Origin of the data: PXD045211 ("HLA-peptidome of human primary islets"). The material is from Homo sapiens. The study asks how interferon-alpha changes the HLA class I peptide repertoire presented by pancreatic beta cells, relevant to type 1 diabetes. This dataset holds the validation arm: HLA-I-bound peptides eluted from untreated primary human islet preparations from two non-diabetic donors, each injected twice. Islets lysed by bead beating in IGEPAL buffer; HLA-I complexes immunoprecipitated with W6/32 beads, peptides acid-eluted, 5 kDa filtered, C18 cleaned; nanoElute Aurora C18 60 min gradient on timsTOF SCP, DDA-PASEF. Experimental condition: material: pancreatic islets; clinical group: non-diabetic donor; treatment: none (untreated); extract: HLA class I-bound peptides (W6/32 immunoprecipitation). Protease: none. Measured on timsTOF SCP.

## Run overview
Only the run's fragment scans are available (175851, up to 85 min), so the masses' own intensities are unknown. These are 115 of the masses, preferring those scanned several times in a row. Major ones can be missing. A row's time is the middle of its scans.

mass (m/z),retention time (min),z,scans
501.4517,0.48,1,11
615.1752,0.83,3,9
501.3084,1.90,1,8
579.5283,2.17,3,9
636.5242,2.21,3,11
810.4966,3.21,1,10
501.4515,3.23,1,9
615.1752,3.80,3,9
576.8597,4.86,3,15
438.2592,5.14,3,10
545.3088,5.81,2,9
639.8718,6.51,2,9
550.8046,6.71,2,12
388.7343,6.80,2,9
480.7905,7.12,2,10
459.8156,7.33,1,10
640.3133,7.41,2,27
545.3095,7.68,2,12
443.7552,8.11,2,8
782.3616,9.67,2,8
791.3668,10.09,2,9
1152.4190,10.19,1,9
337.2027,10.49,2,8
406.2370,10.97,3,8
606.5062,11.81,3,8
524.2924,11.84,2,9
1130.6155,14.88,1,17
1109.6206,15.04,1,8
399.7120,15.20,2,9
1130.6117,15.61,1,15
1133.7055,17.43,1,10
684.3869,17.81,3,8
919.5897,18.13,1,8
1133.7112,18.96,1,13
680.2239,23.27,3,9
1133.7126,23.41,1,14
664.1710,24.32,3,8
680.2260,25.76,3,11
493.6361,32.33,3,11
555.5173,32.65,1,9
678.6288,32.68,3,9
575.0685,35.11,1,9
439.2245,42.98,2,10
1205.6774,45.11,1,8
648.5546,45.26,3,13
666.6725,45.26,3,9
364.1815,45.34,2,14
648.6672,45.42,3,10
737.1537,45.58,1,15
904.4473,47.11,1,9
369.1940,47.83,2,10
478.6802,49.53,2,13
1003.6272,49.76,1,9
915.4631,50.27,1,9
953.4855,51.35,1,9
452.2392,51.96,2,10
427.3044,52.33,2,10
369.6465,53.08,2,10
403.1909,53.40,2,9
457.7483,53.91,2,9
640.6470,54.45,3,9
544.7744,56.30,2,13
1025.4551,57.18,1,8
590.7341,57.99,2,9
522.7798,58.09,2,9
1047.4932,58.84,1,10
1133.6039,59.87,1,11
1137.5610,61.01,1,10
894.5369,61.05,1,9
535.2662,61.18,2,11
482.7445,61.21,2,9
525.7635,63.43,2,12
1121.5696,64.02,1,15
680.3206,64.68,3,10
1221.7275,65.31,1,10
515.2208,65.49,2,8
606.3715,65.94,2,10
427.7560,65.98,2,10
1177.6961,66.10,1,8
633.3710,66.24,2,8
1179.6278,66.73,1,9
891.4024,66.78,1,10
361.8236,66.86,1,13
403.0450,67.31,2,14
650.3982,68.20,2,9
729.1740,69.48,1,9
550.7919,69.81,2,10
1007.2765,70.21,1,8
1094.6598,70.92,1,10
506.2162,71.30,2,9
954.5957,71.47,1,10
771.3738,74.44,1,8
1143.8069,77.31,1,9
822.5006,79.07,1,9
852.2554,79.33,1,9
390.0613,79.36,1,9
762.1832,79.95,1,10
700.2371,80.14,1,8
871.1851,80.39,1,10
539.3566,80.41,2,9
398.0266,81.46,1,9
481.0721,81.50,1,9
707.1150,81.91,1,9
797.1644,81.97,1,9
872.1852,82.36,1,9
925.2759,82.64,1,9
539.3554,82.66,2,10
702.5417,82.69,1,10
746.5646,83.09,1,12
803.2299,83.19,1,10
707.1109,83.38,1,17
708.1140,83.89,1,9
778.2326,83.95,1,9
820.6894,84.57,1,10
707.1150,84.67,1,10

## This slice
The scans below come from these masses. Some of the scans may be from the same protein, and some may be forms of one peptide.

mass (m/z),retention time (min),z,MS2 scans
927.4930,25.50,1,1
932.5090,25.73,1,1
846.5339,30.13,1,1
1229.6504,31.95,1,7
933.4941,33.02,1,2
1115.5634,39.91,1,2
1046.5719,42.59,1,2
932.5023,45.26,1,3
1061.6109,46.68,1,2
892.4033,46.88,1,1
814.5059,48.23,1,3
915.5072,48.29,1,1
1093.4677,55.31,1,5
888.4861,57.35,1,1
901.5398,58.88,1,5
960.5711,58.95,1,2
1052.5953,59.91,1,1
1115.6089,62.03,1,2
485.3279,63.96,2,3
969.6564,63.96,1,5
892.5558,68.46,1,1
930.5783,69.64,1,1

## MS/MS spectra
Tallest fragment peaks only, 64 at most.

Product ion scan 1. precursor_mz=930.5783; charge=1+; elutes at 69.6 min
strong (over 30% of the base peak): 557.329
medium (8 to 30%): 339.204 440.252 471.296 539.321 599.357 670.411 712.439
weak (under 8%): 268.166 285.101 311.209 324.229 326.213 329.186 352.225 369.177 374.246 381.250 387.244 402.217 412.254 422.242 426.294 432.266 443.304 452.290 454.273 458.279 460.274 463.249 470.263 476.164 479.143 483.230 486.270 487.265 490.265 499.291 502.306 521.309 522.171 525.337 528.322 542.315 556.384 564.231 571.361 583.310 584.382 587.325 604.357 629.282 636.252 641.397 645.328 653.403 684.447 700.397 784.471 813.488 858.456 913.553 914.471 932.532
Matches:
* FILPIGATV, near certain, 98%
Assigned peaks: y6 at 557.329, y7 at 670.411, internal PIGAT at 440.252, b7 at 712.439, internal PIGA at 339.204, y6-18 at 539.321, b4 at 471.296, b5 at 584.382, b8 at 813.488, y4-18 at 329.186, b6 at 641.397, b3 at 374.246, precursor-17 at 913.553, a4 at 443.304, internal ILP at 324.229, a7 at 684.447, a5 at 556.384, y5 at 460.274, internal LPIG at 381.250, internal PIG at 268.166

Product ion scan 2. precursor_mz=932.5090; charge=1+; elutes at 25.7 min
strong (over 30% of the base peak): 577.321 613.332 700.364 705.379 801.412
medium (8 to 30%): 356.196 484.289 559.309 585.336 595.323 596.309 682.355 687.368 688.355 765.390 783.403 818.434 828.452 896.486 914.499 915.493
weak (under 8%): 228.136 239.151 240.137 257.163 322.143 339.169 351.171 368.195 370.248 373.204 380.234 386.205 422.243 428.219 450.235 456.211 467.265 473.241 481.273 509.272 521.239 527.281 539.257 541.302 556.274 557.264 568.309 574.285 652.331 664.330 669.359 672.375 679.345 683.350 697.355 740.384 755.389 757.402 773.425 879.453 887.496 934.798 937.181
Matches:
* NIQKESTL, near certain, 99%
Assigned peaks: b5 at 613.332, y5 at 577.321, b6 at 700.364, y6 at 705.379, b7 at 801.412, b7-18 at 783.403, b3 at 356.196, b4 at 484.289, b5-18 at 595.323, y6-17 at 688.355, precursor-18 at 914.499, b6-18 at 682.355, b5-17 at 596.309, y6-18 at 687.368, a5 at 585.336, y5-18 at 559.309, internal QK at 257.163, b4-17 at 467.265, b6-18 iso1 at 683.350, internal QKE at 386.205, internal QKES at 473.241, a6 at 672.375, a7 at 773.425, internal QKE-18 at 368.195, internal IQK at 370.248, b2 at 228.136

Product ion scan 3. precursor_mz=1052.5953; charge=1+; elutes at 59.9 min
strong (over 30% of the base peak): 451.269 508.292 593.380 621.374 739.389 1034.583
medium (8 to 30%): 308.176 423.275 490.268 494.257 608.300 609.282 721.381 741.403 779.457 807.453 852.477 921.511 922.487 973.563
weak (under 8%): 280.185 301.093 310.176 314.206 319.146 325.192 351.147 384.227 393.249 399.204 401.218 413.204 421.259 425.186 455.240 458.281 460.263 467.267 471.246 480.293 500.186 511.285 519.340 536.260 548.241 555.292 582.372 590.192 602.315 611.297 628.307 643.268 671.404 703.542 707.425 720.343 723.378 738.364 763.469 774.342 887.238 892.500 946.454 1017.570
Matches:
* SLIHGLWNL, near certain, 99%
Assigned peaks: b6 at 621.374, b5 at 508.292, y6 at 739.389, b4 at 451.269, a6 at 593.380, precursor-18 at 1034.583, b7 at 807.453, a4 at 423.275, internal HGLW at 494.257, y7 at 852.477, internal IHG at 308.176, a7 at 779.457, b8 at 921.511, a5 at 480.293, internal LIHG at 421.259, b3 at 314.206

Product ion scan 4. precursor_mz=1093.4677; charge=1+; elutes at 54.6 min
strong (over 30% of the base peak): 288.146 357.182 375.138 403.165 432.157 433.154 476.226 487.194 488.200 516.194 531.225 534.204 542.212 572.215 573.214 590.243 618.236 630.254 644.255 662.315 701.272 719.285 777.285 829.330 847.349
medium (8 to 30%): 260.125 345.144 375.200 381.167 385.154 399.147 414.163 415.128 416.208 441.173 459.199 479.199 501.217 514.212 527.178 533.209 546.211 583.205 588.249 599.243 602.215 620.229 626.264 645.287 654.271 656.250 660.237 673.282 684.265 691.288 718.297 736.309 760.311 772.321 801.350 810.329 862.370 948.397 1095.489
Matches:
* GQMDWTQDL, near certain, 99%
Assigned peaks: b6 at 719.285, b5 at 618.236, b4 at 432.157, internal DWTQ at 531.225, y5 at 662.315, a5 at 590.243, internal MDW at 433.154, b7-18 at 829.330, b7 at 847.349, y3-18 at 357.182, y4 at 476.226, b6-18 at 701.272, internal MDWT at 534.204, internal DWT at 403.165, internal QMD at 375.138, internal TQD at 345.144, y5-17 at 645.287, internal DWT-18 at 385.154, b4-17 at 415.128, y6-17 at 760.311, a6 at 691.288

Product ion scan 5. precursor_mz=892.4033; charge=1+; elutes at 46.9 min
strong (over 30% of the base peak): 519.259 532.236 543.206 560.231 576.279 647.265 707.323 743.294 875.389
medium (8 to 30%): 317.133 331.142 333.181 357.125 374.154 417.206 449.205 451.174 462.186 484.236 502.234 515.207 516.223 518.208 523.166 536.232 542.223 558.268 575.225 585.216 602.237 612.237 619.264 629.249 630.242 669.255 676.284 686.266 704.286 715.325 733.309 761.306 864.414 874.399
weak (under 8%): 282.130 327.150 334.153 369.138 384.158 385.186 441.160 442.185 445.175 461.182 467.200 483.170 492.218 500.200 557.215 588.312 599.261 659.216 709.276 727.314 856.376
Matches:
* GQMGWSGGL, near certain, 99%
Assigned peaks: b5 at 560.231, y7 at 707.323, a5 at 532.236, y6 at 576.279, precursor-17 at 875.389, b6 at 647.265, y5 at 519.259, b5-17 at 543.206, b8-18 at 743.294, b8 at 761.306, precursor-18 at 874.399, b7-18 at 686.266, b6-17 at 630.242, b4 at 374.154, a6 at 619.264, y6-18 at 558.268, b7 at 704.286, a7 at 676.284, b5-18 at 542.223, b4-17 at 357.125, y4 at 333.181, b3 at 317.133, b6-18 at 629.249, internal GWS at 331.142, a8 at 733.309, internal MGWS at 462.186

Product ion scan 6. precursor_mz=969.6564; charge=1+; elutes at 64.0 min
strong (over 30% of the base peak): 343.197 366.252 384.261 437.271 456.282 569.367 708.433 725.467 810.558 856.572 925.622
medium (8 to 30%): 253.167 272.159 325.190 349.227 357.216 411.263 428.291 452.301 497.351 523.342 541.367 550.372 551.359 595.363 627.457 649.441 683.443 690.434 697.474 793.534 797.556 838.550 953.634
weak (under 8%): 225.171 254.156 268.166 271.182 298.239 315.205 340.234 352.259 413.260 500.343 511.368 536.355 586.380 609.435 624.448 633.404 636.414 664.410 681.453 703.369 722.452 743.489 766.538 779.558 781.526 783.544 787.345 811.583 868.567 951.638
Matches:
* TAVALLRLL, very likely, 90%
Assigned peaks: b7 at 725.467, b5 at 456.282, b7-17 at 708.433, b4 at 343.197, b6 at 569.367, a8 at 810.558, b8 at 838.550, y7 at 797.556, b6-18 at 551.359, a7 at 697.474, y5 at 627.457, a6 at 541.367, b4-18 at 325.190, y4-17 at 497.351, a5 at 428.291, b3 at 272.159, a4 at 315.205, y6-17 at 681.453, precursor-18 at 951.638

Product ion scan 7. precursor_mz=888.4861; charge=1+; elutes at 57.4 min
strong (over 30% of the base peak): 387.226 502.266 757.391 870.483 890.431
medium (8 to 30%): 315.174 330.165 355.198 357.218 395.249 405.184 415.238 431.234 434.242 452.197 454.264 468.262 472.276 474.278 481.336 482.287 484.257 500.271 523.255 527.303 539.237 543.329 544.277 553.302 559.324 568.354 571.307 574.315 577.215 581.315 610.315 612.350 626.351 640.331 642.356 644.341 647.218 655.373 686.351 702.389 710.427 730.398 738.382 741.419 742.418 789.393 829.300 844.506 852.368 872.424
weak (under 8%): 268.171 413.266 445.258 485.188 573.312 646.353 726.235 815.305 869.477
Matches:
* FPGLSPSAL, very likely, 95%
Assigned peaks: b5 at 502.266, y4 at 387.226, b8 at 757.391, precursor-18 at 870.483, b5-18 at 484.257, a5 at 474.278, internal PGLS at 355.198, b4 at 415.238, y7-18 at 626.351, y8 at 741.419, b6-18 at 581.315, b7 at 686.351, internal PGL at 268.171

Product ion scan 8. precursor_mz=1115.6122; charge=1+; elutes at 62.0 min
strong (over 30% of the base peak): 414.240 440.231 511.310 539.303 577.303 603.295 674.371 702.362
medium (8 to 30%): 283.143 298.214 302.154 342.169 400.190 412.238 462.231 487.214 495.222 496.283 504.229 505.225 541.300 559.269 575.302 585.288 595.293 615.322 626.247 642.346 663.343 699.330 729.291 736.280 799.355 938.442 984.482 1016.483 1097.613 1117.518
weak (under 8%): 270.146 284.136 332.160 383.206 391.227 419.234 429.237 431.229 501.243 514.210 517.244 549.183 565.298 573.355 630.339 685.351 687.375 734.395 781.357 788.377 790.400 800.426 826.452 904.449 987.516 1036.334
Matches:
* VPWGVYPANL, near certain, 99%
Assigned peaks: b6 at 702.362, a6 at 674.371, y5 at 577.303, internal PWGVY at 603.295, b4 at 440.231, b5 at 539.303, y4 at 414.240, a5 at 511.310, a4 at 412.238, y9 at 1016.483, b9 at 984.482, internal PAN at 283.143, precursor-18 at 1097.613, internal YPA at 332.160, internal VYPA at 431.229, b3 at 383.206

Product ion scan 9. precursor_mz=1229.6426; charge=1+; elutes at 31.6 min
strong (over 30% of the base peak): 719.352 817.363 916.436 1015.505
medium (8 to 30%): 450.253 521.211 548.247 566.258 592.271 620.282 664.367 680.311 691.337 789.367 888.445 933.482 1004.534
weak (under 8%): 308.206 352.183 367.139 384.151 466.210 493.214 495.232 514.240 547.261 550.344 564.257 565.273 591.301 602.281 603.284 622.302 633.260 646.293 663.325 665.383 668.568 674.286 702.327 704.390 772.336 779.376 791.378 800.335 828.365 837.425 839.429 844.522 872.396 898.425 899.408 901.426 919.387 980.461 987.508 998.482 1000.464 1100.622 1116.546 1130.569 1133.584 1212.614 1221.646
Matches:
* PQAPGDNHVVPV, near certain, 99%
Assigned peaks: b10 at 1015.505, b9 at 916.436, b8 at 817.363, y9 at 933.482, a9 at 888.445, a8 at 789.367, b6 at 566.258, internal PGDNH at 521.211, y10 at 1004.534, internal PGDNHV at 620.282, internal NHVV at 450.253, b6-18 at 548.247, b7 at 680.311, y6 at 664.367, b10-17 at 998.482, y10-17 at 987.508, b9-17 at 899.408, precursor-17 at 1212.614, b8-17 at 800.335, y7 at 779.376, internal DNH at 367.139, internal PGDN at 384.151, b9-18 at 898.425, y5 at 550.344, internal DNHV at 466.210

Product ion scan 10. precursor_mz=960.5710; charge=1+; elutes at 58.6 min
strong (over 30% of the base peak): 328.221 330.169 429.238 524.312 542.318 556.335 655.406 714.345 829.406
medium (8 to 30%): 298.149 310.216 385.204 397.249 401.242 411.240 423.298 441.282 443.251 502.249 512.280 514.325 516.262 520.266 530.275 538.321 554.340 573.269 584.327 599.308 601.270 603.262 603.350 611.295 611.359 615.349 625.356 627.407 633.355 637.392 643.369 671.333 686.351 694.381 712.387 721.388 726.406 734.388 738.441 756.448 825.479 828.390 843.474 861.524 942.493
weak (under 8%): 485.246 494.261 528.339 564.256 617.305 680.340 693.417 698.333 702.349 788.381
Matches:
* ILTIDVTSV, near certain, 99%
Assigned peaks: b5 at 556.335, b6 at 655.406, b3 at 328.221, internal TID at 330.169, internal TIDV at 429.238, b7-18 at 738.441, b6-18 at 637.392, b5-18 at 538.321, y5-18 at 502.249, internal LTID at 443.251, b7 at 756.448, y6-18 at 615.349, y5 at 520.266, b8-18 at 825.479, b4-18 at 423.298, a6 at 627.407, y7 at 734.388, y6 at 633.355, b8 at 843.474, a5 at 528.339

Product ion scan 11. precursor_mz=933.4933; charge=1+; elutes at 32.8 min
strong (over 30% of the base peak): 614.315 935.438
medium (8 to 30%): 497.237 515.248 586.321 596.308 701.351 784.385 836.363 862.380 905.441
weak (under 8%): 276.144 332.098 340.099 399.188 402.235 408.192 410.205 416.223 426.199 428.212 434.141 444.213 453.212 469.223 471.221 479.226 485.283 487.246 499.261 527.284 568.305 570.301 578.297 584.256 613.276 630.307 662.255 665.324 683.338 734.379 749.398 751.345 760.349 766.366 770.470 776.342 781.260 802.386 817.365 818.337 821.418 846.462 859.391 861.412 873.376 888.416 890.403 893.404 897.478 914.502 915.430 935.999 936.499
Matches:
* SPTGTAVSTL, near certain, 99%
Assigned peaks: b7 at 614.315, b6 at 515.248, b8 at 701.351, b6-18 at 497.237, a7 at 586.321, b9-18 at 784.385, b7-18 at 596.308, b5 at 444.213, b8-18 at 683.338, internal PTGTA at 428.212, b9 at 802.386, y9 at 846.462, a6 at 487.246, b5-18 at 426.199, y8 at 749.398, internal PTGTAV at 527.284

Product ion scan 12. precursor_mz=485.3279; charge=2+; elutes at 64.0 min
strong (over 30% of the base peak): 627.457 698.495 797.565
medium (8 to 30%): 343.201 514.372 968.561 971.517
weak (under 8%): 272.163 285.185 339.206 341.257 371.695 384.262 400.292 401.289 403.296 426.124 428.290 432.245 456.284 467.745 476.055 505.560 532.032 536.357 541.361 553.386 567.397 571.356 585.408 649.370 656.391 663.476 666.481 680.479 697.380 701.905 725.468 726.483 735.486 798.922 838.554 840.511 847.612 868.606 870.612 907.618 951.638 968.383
Same neutral mass as scan 6, in a different charge state and at about the same time. Recurring here: that scan's b3, b4, b5, b7, b8, y5 and y7.
Matches:
* TAVALLRLL, near certain, 99%
Assigned peaks: y6 at 698.495, y7 at 797.565, y5 at 627.457, y4 at 514.372, b4 at 343.201, y3 at 401.289, y8 at 868.606, b5 at 456.284, b3 at 272.163, b7 at 725.468, a5 at 428.290, b8 at 838.554, b7 iso1 at 726.483, y3-17 at 384.262

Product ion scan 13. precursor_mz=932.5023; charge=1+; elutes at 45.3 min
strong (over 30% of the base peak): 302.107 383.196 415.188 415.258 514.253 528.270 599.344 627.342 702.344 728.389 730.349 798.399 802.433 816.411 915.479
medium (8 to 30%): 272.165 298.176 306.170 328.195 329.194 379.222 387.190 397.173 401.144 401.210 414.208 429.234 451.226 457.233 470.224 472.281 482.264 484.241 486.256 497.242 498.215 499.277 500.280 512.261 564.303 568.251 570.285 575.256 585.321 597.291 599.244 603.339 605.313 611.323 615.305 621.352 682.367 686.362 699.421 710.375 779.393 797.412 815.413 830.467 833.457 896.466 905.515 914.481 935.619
Matches:
* VLDEGLTSV, near certain, 99%
Assigned peaks: a6 at 599.344, b6 at 627.342, b5 at 514.253, b7 at 728.389, internal LDEG at 415.188, y7-18 at 702.344, precursor-17 at 915.479, a5 at 486.256, b4 at 457.233, b8-18 at 797.412, b7-18 at 710.375, precursor-18 at 914.481, internal EGLT at 401.210, internal GLT at 272.165, b3 at 328.195, y3 at 306.170, b8 at 815.413, a4 at 429.234, y6 at 605.313

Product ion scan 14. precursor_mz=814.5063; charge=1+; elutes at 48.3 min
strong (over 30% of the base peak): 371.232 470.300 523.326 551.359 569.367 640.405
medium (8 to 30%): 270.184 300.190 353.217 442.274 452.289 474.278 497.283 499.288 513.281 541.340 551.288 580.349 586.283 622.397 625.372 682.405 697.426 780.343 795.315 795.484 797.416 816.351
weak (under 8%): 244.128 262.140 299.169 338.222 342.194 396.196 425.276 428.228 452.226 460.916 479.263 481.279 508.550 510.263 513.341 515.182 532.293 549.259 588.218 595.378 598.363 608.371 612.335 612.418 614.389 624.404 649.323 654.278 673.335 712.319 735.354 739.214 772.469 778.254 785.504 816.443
Matches:
* TVVAVVAGV, near certain, 99%
Assigned peaks: b6 at 569.367, b5 at 470.300, b7 at 640.405, b4 at 371.232, b6-18 at 551.359, b8 at 697.426, b5-18 at 452.289, b3 at 300.190, b4-18 at 353.217, b7-18 at 622.397, internal VVA at 270.184, y7 at 614.389, a7 at 612.418

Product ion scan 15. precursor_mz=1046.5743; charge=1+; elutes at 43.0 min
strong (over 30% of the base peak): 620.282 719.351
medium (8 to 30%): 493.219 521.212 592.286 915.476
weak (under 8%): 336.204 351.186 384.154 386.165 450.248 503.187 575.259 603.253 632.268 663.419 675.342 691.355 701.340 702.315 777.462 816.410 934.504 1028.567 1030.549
Matches:
* PGDNHVVPVL, near certain, 99%
Assigned peaks: b7 at 719.351, b6 at 620.282, b5 at 521.212, a6 at 592.286, b9 at 915.476, a5 at 493.219, a7 at 691.355, b6-17 at 603.253, b7-17 at 702.315, internal NHVV at 450.248, b7-18 at 701.340, b8 at 816.410, y7 at 777.462, precursor-18 at 1028.567, internal HVV at 336.204, y6 at 663.419, b4 at 384.154

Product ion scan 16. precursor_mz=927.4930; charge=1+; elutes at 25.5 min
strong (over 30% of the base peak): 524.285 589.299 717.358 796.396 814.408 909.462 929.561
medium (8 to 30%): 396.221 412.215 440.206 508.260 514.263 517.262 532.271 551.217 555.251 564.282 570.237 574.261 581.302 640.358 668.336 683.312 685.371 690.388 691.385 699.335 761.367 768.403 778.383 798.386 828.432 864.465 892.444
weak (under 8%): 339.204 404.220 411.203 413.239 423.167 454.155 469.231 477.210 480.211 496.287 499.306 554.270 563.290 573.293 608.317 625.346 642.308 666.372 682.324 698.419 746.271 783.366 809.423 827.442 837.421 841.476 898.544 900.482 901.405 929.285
Matches:
* LPQGQGSQL, near certain, 99%
Assigned peaks: y8 at 814.408, b5 at 524.285, precursor-18 at 909.462, b8 at 796.396, y7 at 717.358, y6 at 589.299, b8-18 at 778.383, b6 at 581.302, b7 at 668.336, y7-18 at 699.335, y5 at 532.271, b4 at 396.221, b6-17 at 564.282, y5-18 at 514.263, internal PQGQGS at 555.251, a8 at 768.403, b6-18 at 563.290, b3 at 339.204, internal PQGQ at 411.203, y4 at 404.220, a5 at 496.287

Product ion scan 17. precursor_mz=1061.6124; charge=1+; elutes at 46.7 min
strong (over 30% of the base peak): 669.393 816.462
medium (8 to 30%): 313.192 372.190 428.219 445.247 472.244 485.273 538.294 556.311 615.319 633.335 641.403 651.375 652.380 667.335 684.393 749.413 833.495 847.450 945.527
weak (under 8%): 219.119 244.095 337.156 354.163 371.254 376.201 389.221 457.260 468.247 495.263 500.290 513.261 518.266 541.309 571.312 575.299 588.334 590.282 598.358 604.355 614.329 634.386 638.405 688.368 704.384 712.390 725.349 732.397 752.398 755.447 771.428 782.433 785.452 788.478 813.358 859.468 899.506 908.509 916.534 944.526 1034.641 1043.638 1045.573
Matches:
* AIQDKLFQV, near certain, 99%
Assigned peaks: b6 at 669.393, b7 at 816.462, a6 at 641.403, b6-17 at 652.380, y6 at 749.413, b4 at 428.219, internal IQDK at 485.273, b3 at 313.192, b5 at 556.311, b6-18 at 651.375, internal QDK at 372.190, b5-18 at 538.294, internal QD at 244.095, y6-17 at 732.397, internal LFQ at 389.221, y5 at 634.386, a7 at 788.478, a8 at 916.534, b8 at 944.526, y7-18 at 859.468

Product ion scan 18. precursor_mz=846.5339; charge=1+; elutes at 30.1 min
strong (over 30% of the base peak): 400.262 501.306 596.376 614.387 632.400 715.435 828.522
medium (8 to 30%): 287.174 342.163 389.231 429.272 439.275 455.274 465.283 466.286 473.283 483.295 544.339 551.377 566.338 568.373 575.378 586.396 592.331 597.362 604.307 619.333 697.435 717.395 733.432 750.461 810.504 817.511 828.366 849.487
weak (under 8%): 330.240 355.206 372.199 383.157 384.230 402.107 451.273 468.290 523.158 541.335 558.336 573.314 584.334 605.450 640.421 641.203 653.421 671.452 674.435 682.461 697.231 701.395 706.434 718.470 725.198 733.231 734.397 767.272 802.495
Matches:
* LTGKTITL, near certain, 99%
Assigned peaks: b6 at 614.387, b5 at 501.306, precursor-18 at 828.522, b7 at 715.435, y6 at 632.400, b4 at 400.262, b6-18 at 596.376, y5 at 575.378, b5-18 at 483.295, a6 at 586.396, internal TGK at 287.174, b6-17 at 597.362, y4-18 at 429.272, b7-18 at 697.435

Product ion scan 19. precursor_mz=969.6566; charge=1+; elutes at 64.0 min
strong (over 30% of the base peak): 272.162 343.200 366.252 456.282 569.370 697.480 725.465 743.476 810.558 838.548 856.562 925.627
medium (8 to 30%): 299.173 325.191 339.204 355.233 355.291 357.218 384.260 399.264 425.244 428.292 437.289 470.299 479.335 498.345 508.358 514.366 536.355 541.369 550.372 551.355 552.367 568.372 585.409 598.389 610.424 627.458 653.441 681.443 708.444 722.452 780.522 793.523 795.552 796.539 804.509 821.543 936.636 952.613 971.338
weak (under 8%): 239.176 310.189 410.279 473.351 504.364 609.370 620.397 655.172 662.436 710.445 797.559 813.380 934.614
The same precursor as scan 6 and at about the same time. The peaks in common include that scan's b3, b4, b5, b6, b7, b8, y5 and y7.
Matches:
* TAVALLRLL, very likely, 95%
Assigned peaks: b4 at 343.200, b5 at 456.282, b7 at 725.465, b8 at 838.548, a8 at 810.558, b3 at 272.162, a7 at 697.480, b6 at 569.370, b7-17 at 708.444, b6-18 at 551.355, y4 at 514.366, y5 at 627.458, precursor-17 at 952.613, y7-17 at 780.522, y5-17 at 610.424, a6 at 541.369, a5 at 428.292, b4-18 at 325.191, internal AVAL at 355.233, b8-17 at 821.543, b6-18 iso1 at 552.367, y7 at 797.559

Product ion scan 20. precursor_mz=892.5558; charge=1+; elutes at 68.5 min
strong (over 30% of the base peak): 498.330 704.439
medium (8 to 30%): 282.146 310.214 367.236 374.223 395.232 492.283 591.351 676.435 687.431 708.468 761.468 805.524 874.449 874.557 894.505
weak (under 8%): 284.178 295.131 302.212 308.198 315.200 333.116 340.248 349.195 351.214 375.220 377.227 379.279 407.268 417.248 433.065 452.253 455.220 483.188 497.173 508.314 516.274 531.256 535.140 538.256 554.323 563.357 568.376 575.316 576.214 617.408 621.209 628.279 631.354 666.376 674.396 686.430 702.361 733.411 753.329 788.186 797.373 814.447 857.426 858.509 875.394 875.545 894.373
Matches:
* SPPLPVLGL, near certain, 99%
Assigned peaks: y5 at 498.330, b7 at 704.439, y8 at 805.524, b6 at 591.351, b4 at 395.232, b5 at 492.283, y7 at 708.468, b3 at 282.146, b8 at 761.468, a7 at 676.435, precursor-18 at 874.557, a4 at 367.236, internal LPV at 310.214, internal PPL at 308.198, y3 at 302.212, a6 at 563.357, internal PLPV at 407.268, b7-18 at 686.430, internal PPLPVL at 617.408, b4-18 at 377.227

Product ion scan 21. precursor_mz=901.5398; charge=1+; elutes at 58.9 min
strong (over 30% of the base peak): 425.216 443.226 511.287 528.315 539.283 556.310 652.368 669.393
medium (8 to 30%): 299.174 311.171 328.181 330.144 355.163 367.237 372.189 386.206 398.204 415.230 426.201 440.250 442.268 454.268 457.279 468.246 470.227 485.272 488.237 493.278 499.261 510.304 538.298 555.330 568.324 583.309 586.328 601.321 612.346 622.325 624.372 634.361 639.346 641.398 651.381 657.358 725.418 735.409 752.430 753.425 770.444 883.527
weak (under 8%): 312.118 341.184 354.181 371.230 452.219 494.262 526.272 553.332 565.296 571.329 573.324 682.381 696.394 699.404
Matches:
* ALNSGILTI, likely, 70%
* SGNLAIITL, long shot, 30%
Another sequence also explains some of the peaks.
Assigned peaks for the leading candidate: b6 at 556.310, b5 at 443.226, a6 at 528.315, b6-17 at 539.283, b5-18 at 425.216, b7 at 669.393, b7-17 at 652.368, internal LNSG at 372.189, b5-17 at 426.201, precursor-18 at 883.527, b8 at 770.444, b6-18 at 538.298, b8-17 at 753.425, a7 at 641.398, b4 at 386.206, b8-18 at 752.430, b7-18 at 651.381, b3 at 299.174, a5 at 415.230, internal SGIL at 371.230, y7-18 at 699.404

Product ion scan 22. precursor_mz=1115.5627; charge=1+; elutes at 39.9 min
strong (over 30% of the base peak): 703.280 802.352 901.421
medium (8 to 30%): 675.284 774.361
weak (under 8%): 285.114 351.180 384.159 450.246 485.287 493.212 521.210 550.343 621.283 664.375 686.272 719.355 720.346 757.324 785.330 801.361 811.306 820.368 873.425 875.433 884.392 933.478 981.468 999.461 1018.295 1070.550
Relative to scan 9, the neutral mass is about 114.08 Da lighter. Shared peaks include scan 9's y5, y6 and y9. Moved by the same mass: that scan's b8 to 703.280 (b7 here), b9 to 802.352 (b8 here), b10 to 901.421 (b9 here).
Matches:
* (pyro)-QAPGDNHVVPV, very likely, 95%
Assigned peaks: b9 at 901.421, b8 at 802.352, b7 at 703.280, a8 at 774.361, a7 at 675.284, b9-17 at 884.392, internal PGDNH at 521.210, y6 at 664.375, a9 at 873.425, internal NHV at 351.180, y9 at 933.478, internal NHVV at 450.246, b8-17 at 785.330, internal PGDN at 384.159, y5 at 550.343

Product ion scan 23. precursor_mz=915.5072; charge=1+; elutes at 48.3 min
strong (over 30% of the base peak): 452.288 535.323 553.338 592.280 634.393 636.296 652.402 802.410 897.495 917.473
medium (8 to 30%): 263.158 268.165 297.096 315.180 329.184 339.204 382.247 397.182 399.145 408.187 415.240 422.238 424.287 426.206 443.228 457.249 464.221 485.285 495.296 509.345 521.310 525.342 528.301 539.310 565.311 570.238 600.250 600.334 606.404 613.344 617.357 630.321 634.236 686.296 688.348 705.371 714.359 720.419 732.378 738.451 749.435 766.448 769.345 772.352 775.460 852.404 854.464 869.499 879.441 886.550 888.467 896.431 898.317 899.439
Matches:
* LPIGATVNM, near certain, 99%
Assigned peaks: b7 at 652.402, b6 at 553.338, b7-18 at 634.393, y6 at 592.280, b5 at 452.288, y8 at 802.410, precursor-18 at 897.495, b6-18 at 535.323, b8 at 766.448, internal PIG at 268.165, internal PIGA at 339.204, a8 at 738.451, b8-17 at 749.435, a5 at 424.287, internal GATV at 329.184, a6 at 525.342, y4 at 464.221, y7 at 705.371, y7-17 at 688.348

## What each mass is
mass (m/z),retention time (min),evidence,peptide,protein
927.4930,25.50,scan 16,LPQGQGSQL,TNKS1BP1
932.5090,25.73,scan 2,NIQKESTL,UBA52 (or a close relative)
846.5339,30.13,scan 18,LTGKTITL,UBA52 (or a close relative)
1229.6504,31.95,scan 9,PQAPGDNHVVPV,MVP
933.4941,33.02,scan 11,SPTGTAVSTL,AHCTF1
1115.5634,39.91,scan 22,(pyro)-QAPGDNHVVPV,MVP
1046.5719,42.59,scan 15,PGDNHVVPVL,MVP
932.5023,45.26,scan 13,VLDEGLTSV,AHCTF1
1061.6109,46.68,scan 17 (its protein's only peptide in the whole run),AIQDKLFQV,CHCHD6 (rests on one peptide)
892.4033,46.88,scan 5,GQMGWSGGL,TNKS1BP1
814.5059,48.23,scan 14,TVVAVVAGV,SLC1A5
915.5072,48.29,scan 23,LPIGATVNM,SLC1A5 (or a close relative)
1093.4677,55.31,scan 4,GQMDWTQDL,TNKS1BP1
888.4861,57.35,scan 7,FPGLSPSAL,TNKS1BP1
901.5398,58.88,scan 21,ALNSGILTI (uncertain),"ZXDC, if the peptide is right"
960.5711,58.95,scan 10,ILTIDVTSV,ZXDC
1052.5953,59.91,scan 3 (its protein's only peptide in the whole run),SLIHGLWNL,LMBR1 (or a close relative) (rests on one peptide)
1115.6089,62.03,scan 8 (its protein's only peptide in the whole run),VPWGVYPANL,PUM2 (rests on one peptide)
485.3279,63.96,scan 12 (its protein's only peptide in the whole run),TAVALLRLL,MLEC (rests on one peptide)
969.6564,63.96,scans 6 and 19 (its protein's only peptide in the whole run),TAVALLRLL,MLEC (rests on one peptide)
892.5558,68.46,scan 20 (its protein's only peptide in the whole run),SPPLPVLGL,DUSP6 (rests on one peptide)
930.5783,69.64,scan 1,FILPIGATV,SLC1A5 (or a close relative)

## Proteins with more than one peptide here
- Scans 1, 14 and 23: 3 peptides of Neutral amino acid transporter B(0) (SLC1A5, Q15758). These scans cover residues 58-66 and 377-387 of its 541 residues. 2 of the peptides could also come from a close relative.
- Scans 2 and 18: 2 peptides of Ubiquitin-ribosomal protein eL40 fusion protein (UBA52, P62987). These scans cover residues 8-15 and 60-67 of its 128 residues. Each could also come from a close relative.
- Scans 4, 5, 7 and 16: 4 peptides of 182 kDa tankyrase-1-binding protein (TNKS1BP1, Q9C0C2). These scans cover residues 450-458, 1190-1198, 1340-1348 and 1648-1656 of its 1729 residues.
- Scans 9, 15 and 22: 3 peptides of Major vault protein (MVP, Q14764). These scans cover residues 880-892 of its 893 residues.
- Scans 11 and 13: 2 peptides of Protein ELYS (AHCTF1, Q8WYP5). These scans cover residues 217-226 and 1430-1438 of its 2266 residues.